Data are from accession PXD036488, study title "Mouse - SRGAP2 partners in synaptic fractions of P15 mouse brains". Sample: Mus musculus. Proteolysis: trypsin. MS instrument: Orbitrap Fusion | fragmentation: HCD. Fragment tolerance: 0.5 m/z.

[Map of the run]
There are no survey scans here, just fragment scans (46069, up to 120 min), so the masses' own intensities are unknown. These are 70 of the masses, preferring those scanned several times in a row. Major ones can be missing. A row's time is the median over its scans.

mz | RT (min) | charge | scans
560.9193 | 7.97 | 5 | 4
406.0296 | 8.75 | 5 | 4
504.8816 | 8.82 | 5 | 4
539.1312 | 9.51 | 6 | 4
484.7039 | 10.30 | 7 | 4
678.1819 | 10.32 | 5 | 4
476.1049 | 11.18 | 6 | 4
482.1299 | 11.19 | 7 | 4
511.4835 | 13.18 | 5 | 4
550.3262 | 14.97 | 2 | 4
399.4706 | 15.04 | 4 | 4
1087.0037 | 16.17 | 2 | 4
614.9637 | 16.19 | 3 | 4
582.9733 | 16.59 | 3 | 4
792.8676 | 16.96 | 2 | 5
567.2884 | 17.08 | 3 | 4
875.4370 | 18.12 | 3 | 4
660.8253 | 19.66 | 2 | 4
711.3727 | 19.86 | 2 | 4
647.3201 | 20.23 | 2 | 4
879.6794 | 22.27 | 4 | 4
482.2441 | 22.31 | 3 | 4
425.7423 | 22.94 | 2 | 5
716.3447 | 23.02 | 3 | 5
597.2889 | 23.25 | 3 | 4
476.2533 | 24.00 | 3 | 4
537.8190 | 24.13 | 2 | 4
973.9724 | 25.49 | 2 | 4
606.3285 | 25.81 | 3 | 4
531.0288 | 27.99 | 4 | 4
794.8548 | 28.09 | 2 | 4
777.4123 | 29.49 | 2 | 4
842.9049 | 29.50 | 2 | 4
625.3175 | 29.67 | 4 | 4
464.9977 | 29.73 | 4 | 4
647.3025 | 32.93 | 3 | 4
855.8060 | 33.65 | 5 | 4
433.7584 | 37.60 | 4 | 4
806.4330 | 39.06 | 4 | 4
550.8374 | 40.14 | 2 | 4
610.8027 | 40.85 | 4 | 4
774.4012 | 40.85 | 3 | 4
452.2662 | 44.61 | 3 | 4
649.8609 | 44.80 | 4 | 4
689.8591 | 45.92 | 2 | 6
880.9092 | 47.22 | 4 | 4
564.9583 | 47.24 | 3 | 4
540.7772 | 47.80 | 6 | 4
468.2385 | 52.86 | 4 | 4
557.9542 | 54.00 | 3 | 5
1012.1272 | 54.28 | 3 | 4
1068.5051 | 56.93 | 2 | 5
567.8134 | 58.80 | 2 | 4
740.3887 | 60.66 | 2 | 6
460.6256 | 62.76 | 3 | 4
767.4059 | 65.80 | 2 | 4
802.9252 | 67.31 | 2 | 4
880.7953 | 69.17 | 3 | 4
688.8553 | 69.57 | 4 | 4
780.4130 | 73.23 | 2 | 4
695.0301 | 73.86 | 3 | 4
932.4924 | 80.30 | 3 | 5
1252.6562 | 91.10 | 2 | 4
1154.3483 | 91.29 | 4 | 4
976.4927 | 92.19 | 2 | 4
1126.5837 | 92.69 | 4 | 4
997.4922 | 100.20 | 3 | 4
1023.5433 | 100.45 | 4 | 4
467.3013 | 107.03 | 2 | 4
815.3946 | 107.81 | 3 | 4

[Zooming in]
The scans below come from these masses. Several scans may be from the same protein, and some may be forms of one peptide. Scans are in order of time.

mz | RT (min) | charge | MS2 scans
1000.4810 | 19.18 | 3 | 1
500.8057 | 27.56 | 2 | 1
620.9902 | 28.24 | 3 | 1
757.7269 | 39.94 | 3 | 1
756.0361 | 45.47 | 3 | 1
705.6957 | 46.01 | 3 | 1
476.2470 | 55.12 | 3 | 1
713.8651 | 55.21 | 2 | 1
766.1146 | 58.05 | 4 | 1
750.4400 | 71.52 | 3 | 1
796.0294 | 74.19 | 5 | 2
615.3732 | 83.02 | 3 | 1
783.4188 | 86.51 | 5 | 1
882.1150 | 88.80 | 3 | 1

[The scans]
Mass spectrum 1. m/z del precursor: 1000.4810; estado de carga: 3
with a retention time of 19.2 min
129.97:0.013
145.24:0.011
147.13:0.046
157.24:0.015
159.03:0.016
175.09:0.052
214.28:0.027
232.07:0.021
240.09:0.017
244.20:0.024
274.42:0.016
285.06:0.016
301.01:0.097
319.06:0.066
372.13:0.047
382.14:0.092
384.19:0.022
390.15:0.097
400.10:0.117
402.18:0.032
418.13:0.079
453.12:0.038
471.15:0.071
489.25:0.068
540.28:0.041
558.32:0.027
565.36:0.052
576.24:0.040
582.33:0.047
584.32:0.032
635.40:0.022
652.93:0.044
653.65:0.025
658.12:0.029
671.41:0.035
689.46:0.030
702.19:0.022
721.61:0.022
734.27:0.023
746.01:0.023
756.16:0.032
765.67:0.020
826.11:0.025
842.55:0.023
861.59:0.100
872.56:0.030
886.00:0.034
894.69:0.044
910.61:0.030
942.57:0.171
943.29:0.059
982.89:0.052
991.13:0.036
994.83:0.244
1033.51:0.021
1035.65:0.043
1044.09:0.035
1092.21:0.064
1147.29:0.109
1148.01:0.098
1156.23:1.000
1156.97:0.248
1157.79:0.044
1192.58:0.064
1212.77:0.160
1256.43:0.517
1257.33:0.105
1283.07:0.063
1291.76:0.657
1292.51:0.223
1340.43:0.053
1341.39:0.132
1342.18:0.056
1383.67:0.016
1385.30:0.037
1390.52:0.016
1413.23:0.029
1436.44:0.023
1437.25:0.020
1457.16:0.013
Plausible peptides:
1. SSGSVASLPQSDRSSSSSQESLNRPFSSK: confident
Explained peaks:
565.36: y5
1035.65: y9
1156.23: y21++
1212.77: y22++
1256.43: y23++
1291.76: y24++
861.59: y24+++
1341.39: y25++
1413.23: y27++
175.09: b2
232.07: b3
319.06: b4
418.13: b5
489.25: b6
576.24: b7
689.46: b8
982.89: b20++
301.01: b4-H2O
400.10: b5-H2O
471.15: b6-H2O
390.15: a5
942.57: y17++ or y27+++
994.83: prec-H2O+++

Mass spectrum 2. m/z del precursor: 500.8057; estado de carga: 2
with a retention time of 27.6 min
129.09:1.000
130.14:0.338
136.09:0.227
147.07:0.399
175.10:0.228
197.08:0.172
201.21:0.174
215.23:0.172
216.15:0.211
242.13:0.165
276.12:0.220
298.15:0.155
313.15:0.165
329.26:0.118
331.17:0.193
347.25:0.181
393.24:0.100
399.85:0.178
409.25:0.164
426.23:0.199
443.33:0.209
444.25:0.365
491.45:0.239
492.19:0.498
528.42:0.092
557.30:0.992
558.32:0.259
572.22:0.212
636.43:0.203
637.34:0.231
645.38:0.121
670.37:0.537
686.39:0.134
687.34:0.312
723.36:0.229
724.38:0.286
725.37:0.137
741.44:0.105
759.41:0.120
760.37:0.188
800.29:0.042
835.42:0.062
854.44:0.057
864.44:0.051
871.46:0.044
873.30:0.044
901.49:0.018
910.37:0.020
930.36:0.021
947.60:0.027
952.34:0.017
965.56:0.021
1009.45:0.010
Plausible peptides:
1. DSKIPISIK: probable
2. VKESLISPK: unlikely
Explained peaks for the leading candidate:
147.07: y1
347.25: y3
557.30: y5
670.37: y6
399.85: y7++
331.17: b3
444.25: b4
741.44: b7
854.44: b8
129.09: y1-H2O
242.13: y2-H2O
329.26: y3-H2O
313.15: b3-H2O
426.23: b4-H2O
636.43: b6-H2O
637.34: b6-NH3
723.36: b7-H2O
724.38: b7-NH3
175.10: a2
443.33: y8++ or y4-NH3
492.19: prec-H2O++
558.32: y5 iso1
725.37: b7-NH3 iso1

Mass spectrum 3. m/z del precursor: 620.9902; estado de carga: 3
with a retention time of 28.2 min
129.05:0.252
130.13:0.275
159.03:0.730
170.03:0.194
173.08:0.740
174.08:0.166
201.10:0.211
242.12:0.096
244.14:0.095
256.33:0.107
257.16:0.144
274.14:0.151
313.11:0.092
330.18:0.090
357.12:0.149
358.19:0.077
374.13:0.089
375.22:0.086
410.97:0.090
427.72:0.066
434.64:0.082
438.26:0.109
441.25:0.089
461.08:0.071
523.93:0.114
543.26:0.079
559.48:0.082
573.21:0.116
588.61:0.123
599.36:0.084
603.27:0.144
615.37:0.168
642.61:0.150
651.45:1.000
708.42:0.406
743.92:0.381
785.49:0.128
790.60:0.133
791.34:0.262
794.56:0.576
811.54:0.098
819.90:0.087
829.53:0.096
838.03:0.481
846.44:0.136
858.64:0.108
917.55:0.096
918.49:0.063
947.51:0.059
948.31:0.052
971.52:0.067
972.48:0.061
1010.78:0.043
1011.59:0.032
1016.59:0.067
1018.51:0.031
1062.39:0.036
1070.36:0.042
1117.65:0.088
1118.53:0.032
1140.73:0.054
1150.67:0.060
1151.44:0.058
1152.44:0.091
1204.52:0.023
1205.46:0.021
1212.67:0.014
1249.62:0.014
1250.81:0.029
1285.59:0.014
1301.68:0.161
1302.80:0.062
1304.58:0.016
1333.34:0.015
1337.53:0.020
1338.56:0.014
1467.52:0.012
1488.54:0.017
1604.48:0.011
Plausible peptides:
1. WSTANPSTVAGRVSVGGSK: confident
Explained peaks:
846.44: y9
917.55: y10
1016.59: y11
1117.65: y12
559.48: y12++
1204.52: y13
603.27: y13++
1301.68: y14
651.45: y14++
434.64: y14+++
708.42: y15++
743.92: y16++
794.56: y17++
838.03: y18++
129.05: y1-H2O
130.13: y1-NH3
330.18: y4-H2O
357.12: b3-H2O
543.26: b5-NH3
274.14: b2 or y3-NH3
159.03: W immonium
918.49: y10 iso1
1118.53: y12 iso1
1205.46: y13 iso1
1302.80: y14 iso1

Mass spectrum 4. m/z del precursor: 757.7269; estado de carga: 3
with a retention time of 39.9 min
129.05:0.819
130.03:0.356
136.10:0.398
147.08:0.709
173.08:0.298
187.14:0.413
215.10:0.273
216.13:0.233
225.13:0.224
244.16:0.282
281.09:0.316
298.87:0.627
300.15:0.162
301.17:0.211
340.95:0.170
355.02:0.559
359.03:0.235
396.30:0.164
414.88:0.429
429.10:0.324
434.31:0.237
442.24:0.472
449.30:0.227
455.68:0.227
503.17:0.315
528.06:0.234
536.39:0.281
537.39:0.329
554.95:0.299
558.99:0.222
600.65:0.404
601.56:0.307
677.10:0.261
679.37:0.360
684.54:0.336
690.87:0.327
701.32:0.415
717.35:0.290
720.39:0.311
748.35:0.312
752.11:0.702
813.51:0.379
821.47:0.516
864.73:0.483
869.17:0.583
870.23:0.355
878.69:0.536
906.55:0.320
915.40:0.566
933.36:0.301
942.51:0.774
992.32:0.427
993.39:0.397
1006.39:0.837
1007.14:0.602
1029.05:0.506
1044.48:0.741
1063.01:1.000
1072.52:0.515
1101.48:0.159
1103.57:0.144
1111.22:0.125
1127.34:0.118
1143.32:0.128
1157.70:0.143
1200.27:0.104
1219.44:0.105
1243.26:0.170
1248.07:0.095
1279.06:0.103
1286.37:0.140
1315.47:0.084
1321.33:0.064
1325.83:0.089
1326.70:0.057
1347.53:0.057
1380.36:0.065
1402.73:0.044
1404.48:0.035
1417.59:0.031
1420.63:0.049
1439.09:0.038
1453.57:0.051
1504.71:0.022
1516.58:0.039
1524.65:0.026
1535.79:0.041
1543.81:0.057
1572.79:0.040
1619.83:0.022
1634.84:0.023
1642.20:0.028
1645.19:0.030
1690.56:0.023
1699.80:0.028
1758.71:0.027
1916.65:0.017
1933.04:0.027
Plausible peptides:
1. RLGDLQADSDESQRALQQLK: confident
Explained peaks:
147.08: y1
1315.47: y11
1402.73: y12
915.40: y16++
442.24: b4
878.69: b16++
942.51: b17++
1006.39: b18++
1063.01: b19++
1699.80: y15-NH3
537.39: b5-H2O
129.05: a1 or y1-H2O
536.39: b10++ or y9++
600.65: b11++ or y10++
752.11: prec-H2O+++

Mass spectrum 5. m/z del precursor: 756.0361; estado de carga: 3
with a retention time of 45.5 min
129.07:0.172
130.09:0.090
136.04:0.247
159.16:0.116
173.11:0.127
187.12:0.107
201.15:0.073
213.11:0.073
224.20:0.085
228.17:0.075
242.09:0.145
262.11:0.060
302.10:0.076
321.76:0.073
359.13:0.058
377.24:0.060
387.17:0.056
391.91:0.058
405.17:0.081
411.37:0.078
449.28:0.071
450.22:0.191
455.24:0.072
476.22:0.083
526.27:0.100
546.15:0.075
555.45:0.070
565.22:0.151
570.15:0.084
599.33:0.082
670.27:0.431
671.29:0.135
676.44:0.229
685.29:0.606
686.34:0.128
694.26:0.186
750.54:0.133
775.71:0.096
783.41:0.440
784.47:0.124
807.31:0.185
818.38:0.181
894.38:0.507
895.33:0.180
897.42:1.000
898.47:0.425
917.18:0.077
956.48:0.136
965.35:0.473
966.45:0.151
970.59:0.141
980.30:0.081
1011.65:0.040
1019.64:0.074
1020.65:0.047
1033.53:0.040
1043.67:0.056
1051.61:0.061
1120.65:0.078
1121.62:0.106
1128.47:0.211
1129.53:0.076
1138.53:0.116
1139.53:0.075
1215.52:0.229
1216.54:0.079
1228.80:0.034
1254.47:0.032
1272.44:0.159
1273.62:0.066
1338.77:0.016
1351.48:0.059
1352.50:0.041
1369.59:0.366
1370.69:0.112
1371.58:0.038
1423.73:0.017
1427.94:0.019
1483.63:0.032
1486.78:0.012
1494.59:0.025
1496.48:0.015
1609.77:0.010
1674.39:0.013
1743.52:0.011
Plausible peptides:
1. SGRLGAGALNPGSYASLEDTSDK: confident
Explained peaks:
262.11: y2
450.22: y4
565.22: y5
694.26: y6
807.31: y7
894.38: y8
965.35: y9
1128.47: y10
1215.52: y11
1272.44: y12
1369.59: y13
685.29: y13++
1483.63: y14
599.33: b7
670.27: b8
783.41: b9
897.42: b10
449.28: b10++
1051.61: b12
526.27: b12++
1138.53: b13
570.15: b13++
129.07: y1-H2O
1254.47: y12-H2O
1351.48: y13-H2O
676.44: y13-H2O++
1033.53: b12-H2O
1120.65: b13-H2O
136.04: Y immonium
671.29: b8 iso1
784.47: b9 iso1
895.33: y8 iso1
966.45: y9 iso1
1129.53: y10 iso1
1139.53: b13 iso1
1216.54: y11 iso1
1273.62: y12 iso1
1352.50: y13-H2O iso1
1370.69: y13 iso1

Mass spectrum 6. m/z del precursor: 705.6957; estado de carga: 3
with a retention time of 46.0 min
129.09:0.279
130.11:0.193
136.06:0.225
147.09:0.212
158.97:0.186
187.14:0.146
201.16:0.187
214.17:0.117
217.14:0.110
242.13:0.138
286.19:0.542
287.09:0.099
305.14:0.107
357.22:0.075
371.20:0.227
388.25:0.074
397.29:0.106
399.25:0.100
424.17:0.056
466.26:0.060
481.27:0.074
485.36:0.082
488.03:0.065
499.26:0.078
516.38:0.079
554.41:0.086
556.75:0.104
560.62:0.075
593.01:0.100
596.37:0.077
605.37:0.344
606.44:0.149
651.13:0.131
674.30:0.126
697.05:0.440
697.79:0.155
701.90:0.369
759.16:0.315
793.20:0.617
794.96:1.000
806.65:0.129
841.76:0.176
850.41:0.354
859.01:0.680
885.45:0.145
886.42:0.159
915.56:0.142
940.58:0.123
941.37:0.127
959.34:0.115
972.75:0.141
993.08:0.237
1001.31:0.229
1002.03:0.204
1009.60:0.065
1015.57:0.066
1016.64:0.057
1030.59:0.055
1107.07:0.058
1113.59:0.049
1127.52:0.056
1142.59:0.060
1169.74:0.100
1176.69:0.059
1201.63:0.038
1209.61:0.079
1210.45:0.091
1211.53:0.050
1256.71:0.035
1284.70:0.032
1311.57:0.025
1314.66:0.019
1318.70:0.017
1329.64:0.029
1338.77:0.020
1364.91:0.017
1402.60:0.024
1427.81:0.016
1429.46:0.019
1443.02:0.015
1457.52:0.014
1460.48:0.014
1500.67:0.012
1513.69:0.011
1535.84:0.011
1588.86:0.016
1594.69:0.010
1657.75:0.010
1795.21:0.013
Relative to scan 4, the neutral mass is about 156.09 Da lighter. The peaks in common include that scan's y1 and y12. Shifted by that mass: scan 4's b4 to 286.19 (b3 here).
Plausible peptides:
1. LGDLQADSDESQRALQQLK: confident
Explained peaks:
147.09: y1
388.25: y3
516.38: y4
1402.60: y12
701.90: y12++
759.16: y13++
1588.86: y14
794.96: y14++
859.01: y15++
972.75: y17++
1001.31: y18++
286.19: b3
399.25: b4
129.09: y1-H2O
242.13: y2-H2O
1113.59: b11-H2O
371.20: y3-NH3 or a4
850.41: y15-H2O++ or y15-NH3++
915.56: y16++ or b9

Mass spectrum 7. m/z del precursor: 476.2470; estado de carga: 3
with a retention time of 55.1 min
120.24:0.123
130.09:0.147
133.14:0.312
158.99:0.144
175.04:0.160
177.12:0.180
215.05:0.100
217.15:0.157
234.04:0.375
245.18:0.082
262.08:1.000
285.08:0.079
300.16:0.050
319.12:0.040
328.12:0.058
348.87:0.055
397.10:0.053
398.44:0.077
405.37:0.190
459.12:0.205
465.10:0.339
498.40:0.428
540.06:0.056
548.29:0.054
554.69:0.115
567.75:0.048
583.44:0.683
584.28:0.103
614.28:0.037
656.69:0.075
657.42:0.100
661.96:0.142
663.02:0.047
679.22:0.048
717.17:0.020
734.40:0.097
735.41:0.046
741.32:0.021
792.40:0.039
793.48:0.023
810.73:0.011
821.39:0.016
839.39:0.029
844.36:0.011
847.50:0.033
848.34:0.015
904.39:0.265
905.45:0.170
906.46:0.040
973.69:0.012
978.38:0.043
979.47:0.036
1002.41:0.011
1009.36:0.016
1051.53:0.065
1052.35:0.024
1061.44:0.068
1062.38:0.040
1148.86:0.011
Plausible peptides:
1. NFGIWLRYDSR: confident
Explained peaks:
175.04: y1
540.06: y4
348.87: y5++
405.37: y6++
498.40: y7++
554.69: y8++
656.69: y10++
319.12: b3
679.22: y5-NH3
792.40: y6-NH3
978.38: y7-NH3
234.04: a2
245.18: b2-NH3 or y2-NH3
262.08: y2 or b2
583.44: y9++ or b9++
120.24: F immonium
158.99: W immonium
793.48: y6-NH3 iso1

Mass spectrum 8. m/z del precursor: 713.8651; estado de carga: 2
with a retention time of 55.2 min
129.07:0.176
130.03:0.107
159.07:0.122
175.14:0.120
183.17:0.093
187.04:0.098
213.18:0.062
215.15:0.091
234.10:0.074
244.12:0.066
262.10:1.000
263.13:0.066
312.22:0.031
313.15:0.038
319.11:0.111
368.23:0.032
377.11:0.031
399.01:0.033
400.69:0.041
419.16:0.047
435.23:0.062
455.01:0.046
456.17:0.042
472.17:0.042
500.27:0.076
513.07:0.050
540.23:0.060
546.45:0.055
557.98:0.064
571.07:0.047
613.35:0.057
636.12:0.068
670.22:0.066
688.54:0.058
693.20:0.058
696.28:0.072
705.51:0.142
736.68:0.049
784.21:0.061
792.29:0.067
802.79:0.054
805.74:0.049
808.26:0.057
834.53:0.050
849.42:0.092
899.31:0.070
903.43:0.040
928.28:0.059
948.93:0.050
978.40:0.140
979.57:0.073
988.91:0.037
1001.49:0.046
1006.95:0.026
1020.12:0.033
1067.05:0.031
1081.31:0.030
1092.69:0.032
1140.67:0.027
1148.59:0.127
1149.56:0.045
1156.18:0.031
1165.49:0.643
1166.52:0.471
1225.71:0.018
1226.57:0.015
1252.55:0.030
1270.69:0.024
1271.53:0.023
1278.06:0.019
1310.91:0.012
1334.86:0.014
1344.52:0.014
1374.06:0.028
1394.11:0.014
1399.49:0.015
The same neutral mass as scan 7, in a different charge state and at about the same time. Recurring here: that scan's b3, y1 and y4.
Plausible peptides:
1. NFGIWLRYDSR: confident
Explained peaks:
175.14: y1
377.11: y3
540.23: y4
696.28: y5
319.11: b3
1252.55: b10
792.29: y6-NH3
978.40: y7-NH3
234.10: a2
262.10: y2 or b2
1148.59: b9-NH3 or y9-NH3
1165.49: y9 or b9
159.07: W immonium
979.57: y7-NH3 iso1

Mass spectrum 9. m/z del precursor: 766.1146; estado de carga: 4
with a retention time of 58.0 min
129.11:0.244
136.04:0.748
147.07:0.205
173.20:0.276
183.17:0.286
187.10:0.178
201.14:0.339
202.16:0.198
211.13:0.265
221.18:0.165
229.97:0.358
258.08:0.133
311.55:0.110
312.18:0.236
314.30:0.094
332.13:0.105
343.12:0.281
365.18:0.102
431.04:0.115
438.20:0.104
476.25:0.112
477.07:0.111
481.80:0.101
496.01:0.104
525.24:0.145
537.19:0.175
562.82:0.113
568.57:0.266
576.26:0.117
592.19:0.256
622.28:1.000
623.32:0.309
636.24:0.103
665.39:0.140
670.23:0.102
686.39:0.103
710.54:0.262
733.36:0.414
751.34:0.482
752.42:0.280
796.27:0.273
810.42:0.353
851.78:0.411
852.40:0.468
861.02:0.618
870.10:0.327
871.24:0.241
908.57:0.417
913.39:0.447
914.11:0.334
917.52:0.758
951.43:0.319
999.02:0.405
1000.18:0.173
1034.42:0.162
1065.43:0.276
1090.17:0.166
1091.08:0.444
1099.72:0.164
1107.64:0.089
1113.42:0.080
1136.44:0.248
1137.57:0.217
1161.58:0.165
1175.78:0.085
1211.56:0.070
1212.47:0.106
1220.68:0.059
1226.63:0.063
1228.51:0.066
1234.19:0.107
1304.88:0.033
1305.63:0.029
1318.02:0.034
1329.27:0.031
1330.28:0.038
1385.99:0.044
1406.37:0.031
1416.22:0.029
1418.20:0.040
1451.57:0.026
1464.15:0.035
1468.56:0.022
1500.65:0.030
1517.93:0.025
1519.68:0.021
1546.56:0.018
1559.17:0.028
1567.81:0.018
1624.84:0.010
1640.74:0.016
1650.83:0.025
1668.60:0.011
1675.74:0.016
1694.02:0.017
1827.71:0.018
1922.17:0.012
Plausible peptides:
1. TYM[Oxidation]GLRNHFPGEAETLYNSLEPSYQK: confident
Explained peaks:
147.07: y1
438.20: y3
525.24: y4
622.28: y5
311.55: y5++
751.34: y6
951.43: y8
476.25: y8++
1065.43: y9
1228.51: y10
852.40: b7
1136.44: b9
710.54: b12++
810.42: b14++
861.02: b15++
917.52: b16++
999.02: b17++
1099.72: b19++
1220.68: b21++
129.11: y1-H2O
258.08: y2-NH3
851.78: b15-H2O++
908.57: b16-H2O++
733.36: b19+++ or y6-H2O
136.04: Y immonium
623.32: y5 iso1
752.42: y6 iso1
1137.57: b9 iso1

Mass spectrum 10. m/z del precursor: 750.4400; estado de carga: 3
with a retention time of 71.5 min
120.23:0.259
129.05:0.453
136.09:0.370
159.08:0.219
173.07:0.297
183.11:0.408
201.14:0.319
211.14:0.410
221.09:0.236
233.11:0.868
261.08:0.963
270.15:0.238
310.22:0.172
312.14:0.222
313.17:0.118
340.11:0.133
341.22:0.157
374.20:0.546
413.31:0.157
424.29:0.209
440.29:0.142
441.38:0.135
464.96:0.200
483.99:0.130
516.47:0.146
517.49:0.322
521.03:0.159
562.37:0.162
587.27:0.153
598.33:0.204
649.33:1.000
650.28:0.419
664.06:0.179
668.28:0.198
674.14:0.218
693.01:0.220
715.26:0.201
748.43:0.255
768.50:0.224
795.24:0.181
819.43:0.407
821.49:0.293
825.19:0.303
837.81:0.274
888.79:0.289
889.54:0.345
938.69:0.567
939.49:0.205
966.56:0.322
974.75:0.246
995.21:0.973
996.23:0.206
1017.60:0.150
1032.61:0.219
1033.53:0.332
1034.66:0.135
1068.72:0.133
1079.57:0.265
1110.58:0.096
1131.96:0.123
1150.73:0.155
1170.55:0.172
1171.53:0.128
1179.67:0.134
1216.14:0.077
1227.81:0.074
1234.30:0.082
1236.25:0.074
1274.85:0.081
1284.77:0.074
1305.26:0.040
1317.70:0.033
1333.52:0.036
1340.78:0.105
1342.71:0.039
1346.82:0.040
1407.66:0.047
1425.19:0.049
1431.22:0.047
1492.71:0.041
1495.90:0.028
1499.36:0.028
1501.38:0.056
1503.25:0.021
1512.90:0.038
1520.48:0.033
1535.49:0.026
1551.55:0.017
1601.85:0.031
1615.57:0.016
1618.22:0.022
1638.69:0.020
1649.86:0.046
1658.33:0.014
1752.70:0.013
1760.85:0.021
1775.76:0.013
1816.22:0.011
Plausible peptides:
1. LFLVQLQEKALFAVPKNYK: confident
Explained peaks:
310.22: y2
424.29: y3
649.33: y5
748.43: y6
819.43: y7
966.56: y8
483.99: y8++
1079.57: y9
1150.73: y10
1407.66: y12
768.50: y13++
825.19: y14++
888.79: y15++
938.69: y16++
995.21: y17++
664.06: y17+++
1068.72: y18++
261.08: b2
374.20: b3
1170.55: b10
129.05: y1-H2O
233.11: a2
136.09: Y immonium
650.28: y5 iso1
1171.53: b10 iso1

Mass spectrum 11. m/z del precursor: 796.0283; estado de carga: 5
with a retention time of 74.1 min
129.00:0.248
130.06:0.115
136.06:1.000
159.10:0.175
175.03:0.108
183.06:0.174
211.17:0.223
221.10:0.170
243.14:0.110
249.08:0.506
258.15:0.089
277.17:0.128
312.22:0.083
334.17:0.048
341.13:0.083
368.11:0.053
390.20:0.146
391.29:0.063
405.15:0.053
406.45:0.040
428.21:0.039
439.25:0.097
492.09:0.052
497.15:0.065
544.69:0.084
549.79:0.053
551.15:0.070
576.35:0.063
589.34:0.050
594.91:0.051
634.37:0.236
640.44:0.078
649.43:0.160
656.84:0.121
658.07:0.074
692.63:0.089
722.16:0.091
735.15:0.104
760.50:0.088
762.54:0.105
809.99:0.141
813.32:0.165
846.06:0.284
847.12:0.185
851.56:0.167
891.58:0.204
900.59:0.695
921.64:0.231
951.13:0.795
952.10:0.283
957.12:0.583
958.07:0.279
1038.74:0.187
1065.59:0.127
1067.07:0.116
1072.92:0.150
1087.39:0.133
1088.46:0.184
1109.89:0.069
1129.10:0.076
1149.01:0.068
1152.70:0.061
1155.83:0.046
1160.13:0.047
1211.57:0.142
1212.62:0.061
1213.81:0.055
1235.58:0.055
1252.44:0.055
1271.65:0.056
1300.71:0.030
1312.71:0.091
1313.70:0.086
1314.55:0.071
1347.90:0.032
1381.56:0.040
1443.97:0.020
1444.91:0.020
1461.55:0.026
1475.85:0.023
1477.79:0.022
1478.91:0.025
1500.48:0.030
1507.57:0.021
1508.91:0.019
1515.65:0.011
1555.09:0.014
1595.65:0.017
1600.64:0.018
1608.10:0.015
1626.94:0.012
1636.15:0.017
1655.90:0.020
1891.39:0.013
Plausible peptides:
1. YIQQTKPLTLERTINLYPLTNYTFGTKEPLYEK: confident
Explained peaks:
439.25: y3
649.43: y5
1211.57: y10
1312.71: y11
656.84: y11++
1475.85: y12
846.06: y14++
951.13: y16++
277.17: b2
405.15: b3
634.37: b5
762.54: b6
900.59: b15++
957.12: b16++
1038.74: b17++
1087.39: b18++
1067.07: b27+++
129.00: y1-H2O
258.15: y2-H2O
760.50: y6-H2O
249.08: a2
136.06: Y immonium
1212.62: y10 iso1
1313.70: y11 iso1

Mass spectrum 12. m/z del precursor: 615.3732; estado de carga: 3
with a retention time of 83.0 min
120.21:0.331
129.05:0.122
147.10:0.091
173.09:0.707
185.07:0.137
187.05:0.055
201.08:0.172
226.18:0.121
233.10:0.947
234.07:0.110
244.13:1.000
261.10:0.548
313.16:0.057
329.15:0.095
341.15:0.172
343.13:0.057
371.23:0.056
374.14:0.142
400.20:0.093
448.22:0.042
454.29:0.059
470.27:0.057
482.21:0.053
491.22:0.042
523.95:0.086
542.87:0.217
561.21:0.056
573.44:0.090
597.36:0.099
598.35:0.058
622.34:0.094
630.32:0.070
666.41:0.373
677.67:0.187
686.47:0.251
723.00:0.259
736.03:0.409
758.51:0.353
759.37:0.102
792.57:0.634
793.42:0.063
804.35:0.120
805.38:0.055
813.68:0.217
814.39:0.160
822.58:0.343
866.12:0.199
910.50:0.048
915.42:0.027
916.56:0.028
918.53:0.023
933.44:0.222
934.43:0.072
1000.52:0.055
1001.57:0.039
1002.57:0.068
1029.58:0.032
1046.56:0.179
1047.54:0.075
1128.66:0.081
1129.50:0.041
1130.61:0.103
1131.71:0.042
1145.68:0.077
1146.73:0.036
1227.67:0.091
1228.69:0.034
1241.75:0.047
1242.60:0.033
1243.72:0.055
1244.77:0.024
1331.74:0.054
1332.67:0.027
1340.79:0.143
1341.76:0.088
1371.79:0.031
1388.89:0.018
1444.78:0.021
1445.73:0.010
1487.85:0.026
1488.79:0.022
Against scan 10, this peptide measures about 405.20 Da lighter. Recurring here: scan 10's b2 and b3. Moved by the same mass, divided by the ion's charge: that scan's y5 to 244.13 (y2 here), y6 to 343.13 (y3 here), y8 to 561.21 (y5 here), y12 to 1002.57 (y9 here), y14++ to 622.34 (y11++ here).
Plausible peptides:
1. LFLVQLQEKALFAVPK: confident
Explained peaks:
147.10: y1
244.13: y2
343.13: y3
561.21: y5
1002.57: y9
1130.61: y10
1243.72: y11
622.34: y11++
1371.79: y12
686.47: y12++
736.03: y13++
792.57: y14++
866.12: y15++
261.10: b2
374.14: b3
129.05: y1-H2O
226.18: y2-H2O
233.10: a2
814.39: a7
120.21: F immonium
1131.71: y10 iso1
1244.77: y11 iso1

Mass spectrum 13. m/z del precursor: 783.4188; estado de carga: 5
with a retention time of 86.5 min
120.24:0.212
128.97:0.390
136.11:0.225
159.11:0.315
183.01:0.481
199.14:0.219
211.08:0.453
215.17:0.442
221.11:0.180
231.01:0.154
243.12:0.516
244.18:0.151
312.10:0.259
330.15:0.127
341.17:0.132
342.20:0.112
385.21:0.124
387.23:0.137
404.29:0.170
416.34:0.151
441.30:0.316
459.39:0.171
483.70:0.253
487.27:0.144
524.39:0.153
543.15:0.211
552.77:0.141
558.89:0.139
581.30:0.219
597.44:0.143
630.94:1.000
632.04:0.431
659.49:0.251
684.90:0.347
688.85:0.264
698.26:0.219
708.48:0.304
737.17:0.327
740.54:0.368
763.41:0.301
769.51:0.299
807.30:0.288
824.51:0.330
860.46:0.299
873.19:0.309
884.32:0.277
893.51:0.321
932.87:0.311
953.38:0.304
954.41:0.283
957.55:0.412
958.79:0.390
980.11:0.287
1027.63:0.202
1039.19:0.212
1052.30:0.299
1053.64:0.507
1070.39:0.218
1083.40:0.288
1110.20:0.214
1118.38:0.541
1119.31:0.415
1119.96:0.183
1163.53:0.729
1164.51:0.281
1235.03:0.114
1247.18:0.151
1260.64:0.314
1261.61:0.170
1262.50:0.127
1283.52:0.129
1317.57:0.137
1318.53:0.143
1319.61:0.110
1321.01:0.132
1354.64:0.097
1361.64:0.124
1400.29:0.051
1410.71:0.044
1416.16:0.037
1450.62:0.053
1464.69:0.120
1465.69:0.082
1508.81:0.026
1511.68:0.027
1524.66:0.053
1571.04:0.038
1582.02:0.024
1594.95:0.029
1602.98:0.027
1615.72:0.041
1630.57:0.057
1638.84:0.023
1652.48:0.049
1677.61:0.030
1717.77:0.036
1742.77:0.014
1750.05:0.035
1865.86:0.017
Plausible peptides:
1. RSTPTPELTSKKPLDDTLALAPLFGPPLESAFDEQK as its M+3 isotope: probable
Explained peaks:
404.29: y3
737.17: y6
824.51: y7
953.38: y8
1163.53: y10
1260.64: y11
630.94: y11++
1317.57: y12
659.49: y12++
1464.69: y13
543.15: b5
385.21: b7++
1070.39: b10
684.90: b19+++
1083.40: b20++
1118.38: b21++
387.23: y3-NH3
807.30: y7-NH3
1750.05: b16-NH3
1508.81: a14
128.97: a1 or y1-H2O
884.32: b25+++ or b16++
120.24: F immonium
1164.51: y10 iso1
1261.61: y11 iso1
1318.53: y12 iso1
1465.69: y13 iso1

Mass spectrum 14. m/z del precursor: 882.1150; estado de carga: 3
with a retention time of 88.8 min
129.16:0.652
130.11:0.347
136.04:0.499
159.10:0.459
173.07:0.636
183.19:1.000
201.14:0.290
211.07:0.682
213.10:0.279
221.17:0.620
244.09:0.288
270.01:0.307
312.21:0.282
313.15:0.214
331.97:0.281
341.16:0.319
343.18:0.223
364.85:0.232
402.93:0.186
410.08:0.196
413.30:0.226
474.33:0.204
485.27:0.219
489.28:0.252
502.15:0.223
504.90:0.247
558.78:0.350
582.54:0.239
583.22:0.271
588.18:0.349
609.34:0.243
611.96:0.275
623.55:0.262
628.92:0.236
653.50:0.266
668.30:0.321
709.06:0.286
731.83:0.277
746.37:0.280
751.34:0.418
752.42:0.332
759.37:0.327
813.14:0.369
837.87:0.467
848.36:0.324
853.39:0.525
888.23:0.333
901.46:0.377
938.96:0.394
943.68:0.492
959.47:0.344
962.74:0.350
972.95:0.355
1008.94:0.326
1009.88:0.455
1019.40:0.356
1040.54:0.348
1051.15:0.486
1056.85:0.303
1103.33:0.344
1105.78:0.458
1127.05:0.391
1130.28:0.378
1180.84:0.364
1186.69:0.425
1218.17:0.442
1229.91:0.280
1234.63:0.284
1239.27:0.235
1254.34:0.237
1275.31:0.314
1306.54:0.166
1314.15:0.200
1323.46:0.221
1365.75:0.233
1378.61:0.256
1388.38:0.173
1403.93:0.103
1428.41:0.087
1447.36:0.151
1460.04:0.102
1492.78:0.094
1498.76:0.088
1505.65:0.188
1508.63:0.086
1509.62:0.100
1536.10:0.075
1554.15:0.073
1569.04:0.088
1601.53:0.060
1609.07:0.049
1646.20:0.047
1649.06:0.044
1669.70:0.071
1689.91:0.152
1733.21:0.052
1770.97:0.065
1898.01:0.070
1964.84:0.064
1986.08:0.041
Plausible peptides: unknown

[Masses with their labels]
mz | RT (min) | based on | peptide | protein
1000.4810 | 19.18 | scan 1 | SSGSVASLPQSDRSSSSSQESLNRPFSSK | Clasp2
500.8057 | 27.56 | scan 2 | DSKIPISIK | Amer2
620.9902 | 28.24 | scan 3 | WSTANPSTVAGRVSVGGSK | Clasp2
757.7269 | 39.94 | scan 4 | RLGDLQADSDESQRALQQLK | Myo18a
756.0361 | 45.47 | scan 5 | SGRLGAGALNPGSYASLEDTSDK | Clasp2
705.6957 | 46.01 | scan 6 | LGDLQADSDESQRALQQLK | Myo18a
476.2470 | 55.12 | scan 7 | NFGIWLRYDSR | Rpl18a
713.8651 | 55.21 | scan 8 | NFGIWLRYDSR | Rpl18a
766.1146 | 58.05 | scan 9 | TYM[Oxidation]GLRNHFPGEAETLYNSLEPSYQK | Clasp2
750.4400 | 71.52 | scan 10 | LFLVQLQEKALFAVPKNYK | Nudt21
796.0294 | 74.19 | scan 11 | YIQQTKPLTLERTINLYPLTNYTFGTKEPLYEK | Nudt21
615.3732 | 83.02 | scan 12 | LFLVQLQEKALFAVPK | Nudt21
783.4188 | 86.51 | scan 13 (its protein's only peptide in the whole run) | RSTPTPELTSKKPLDDTLALAPLFGPPLESAFDEQK as its M+3 isotope | Sgip1 (rests on one peptide)
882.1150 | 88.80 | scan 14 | unknown | -

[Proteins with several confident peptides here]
- Scans 1, 3, 5 and 9: 4 peptides of CLIP-associating protein 2 (Clasp2, Q8BRT1). These scans cover residues 283-308, 316-363 and 398-420 of its 1286 residues.
- Scans 4 and 6: 2 peptides of Unconventional myosin-XVIIIa (Myo18a, Q9JMH9). These scans cover residues 1406-1425 of its 2050 residues.
- Scans 10, 11 and 12: 3 peptides of Cleavage and polyadenylation specificity factor subunit 5 (Nudt21, Q9CQF3). These scans cover residues 24-56 and 174-192 of its 227 residues.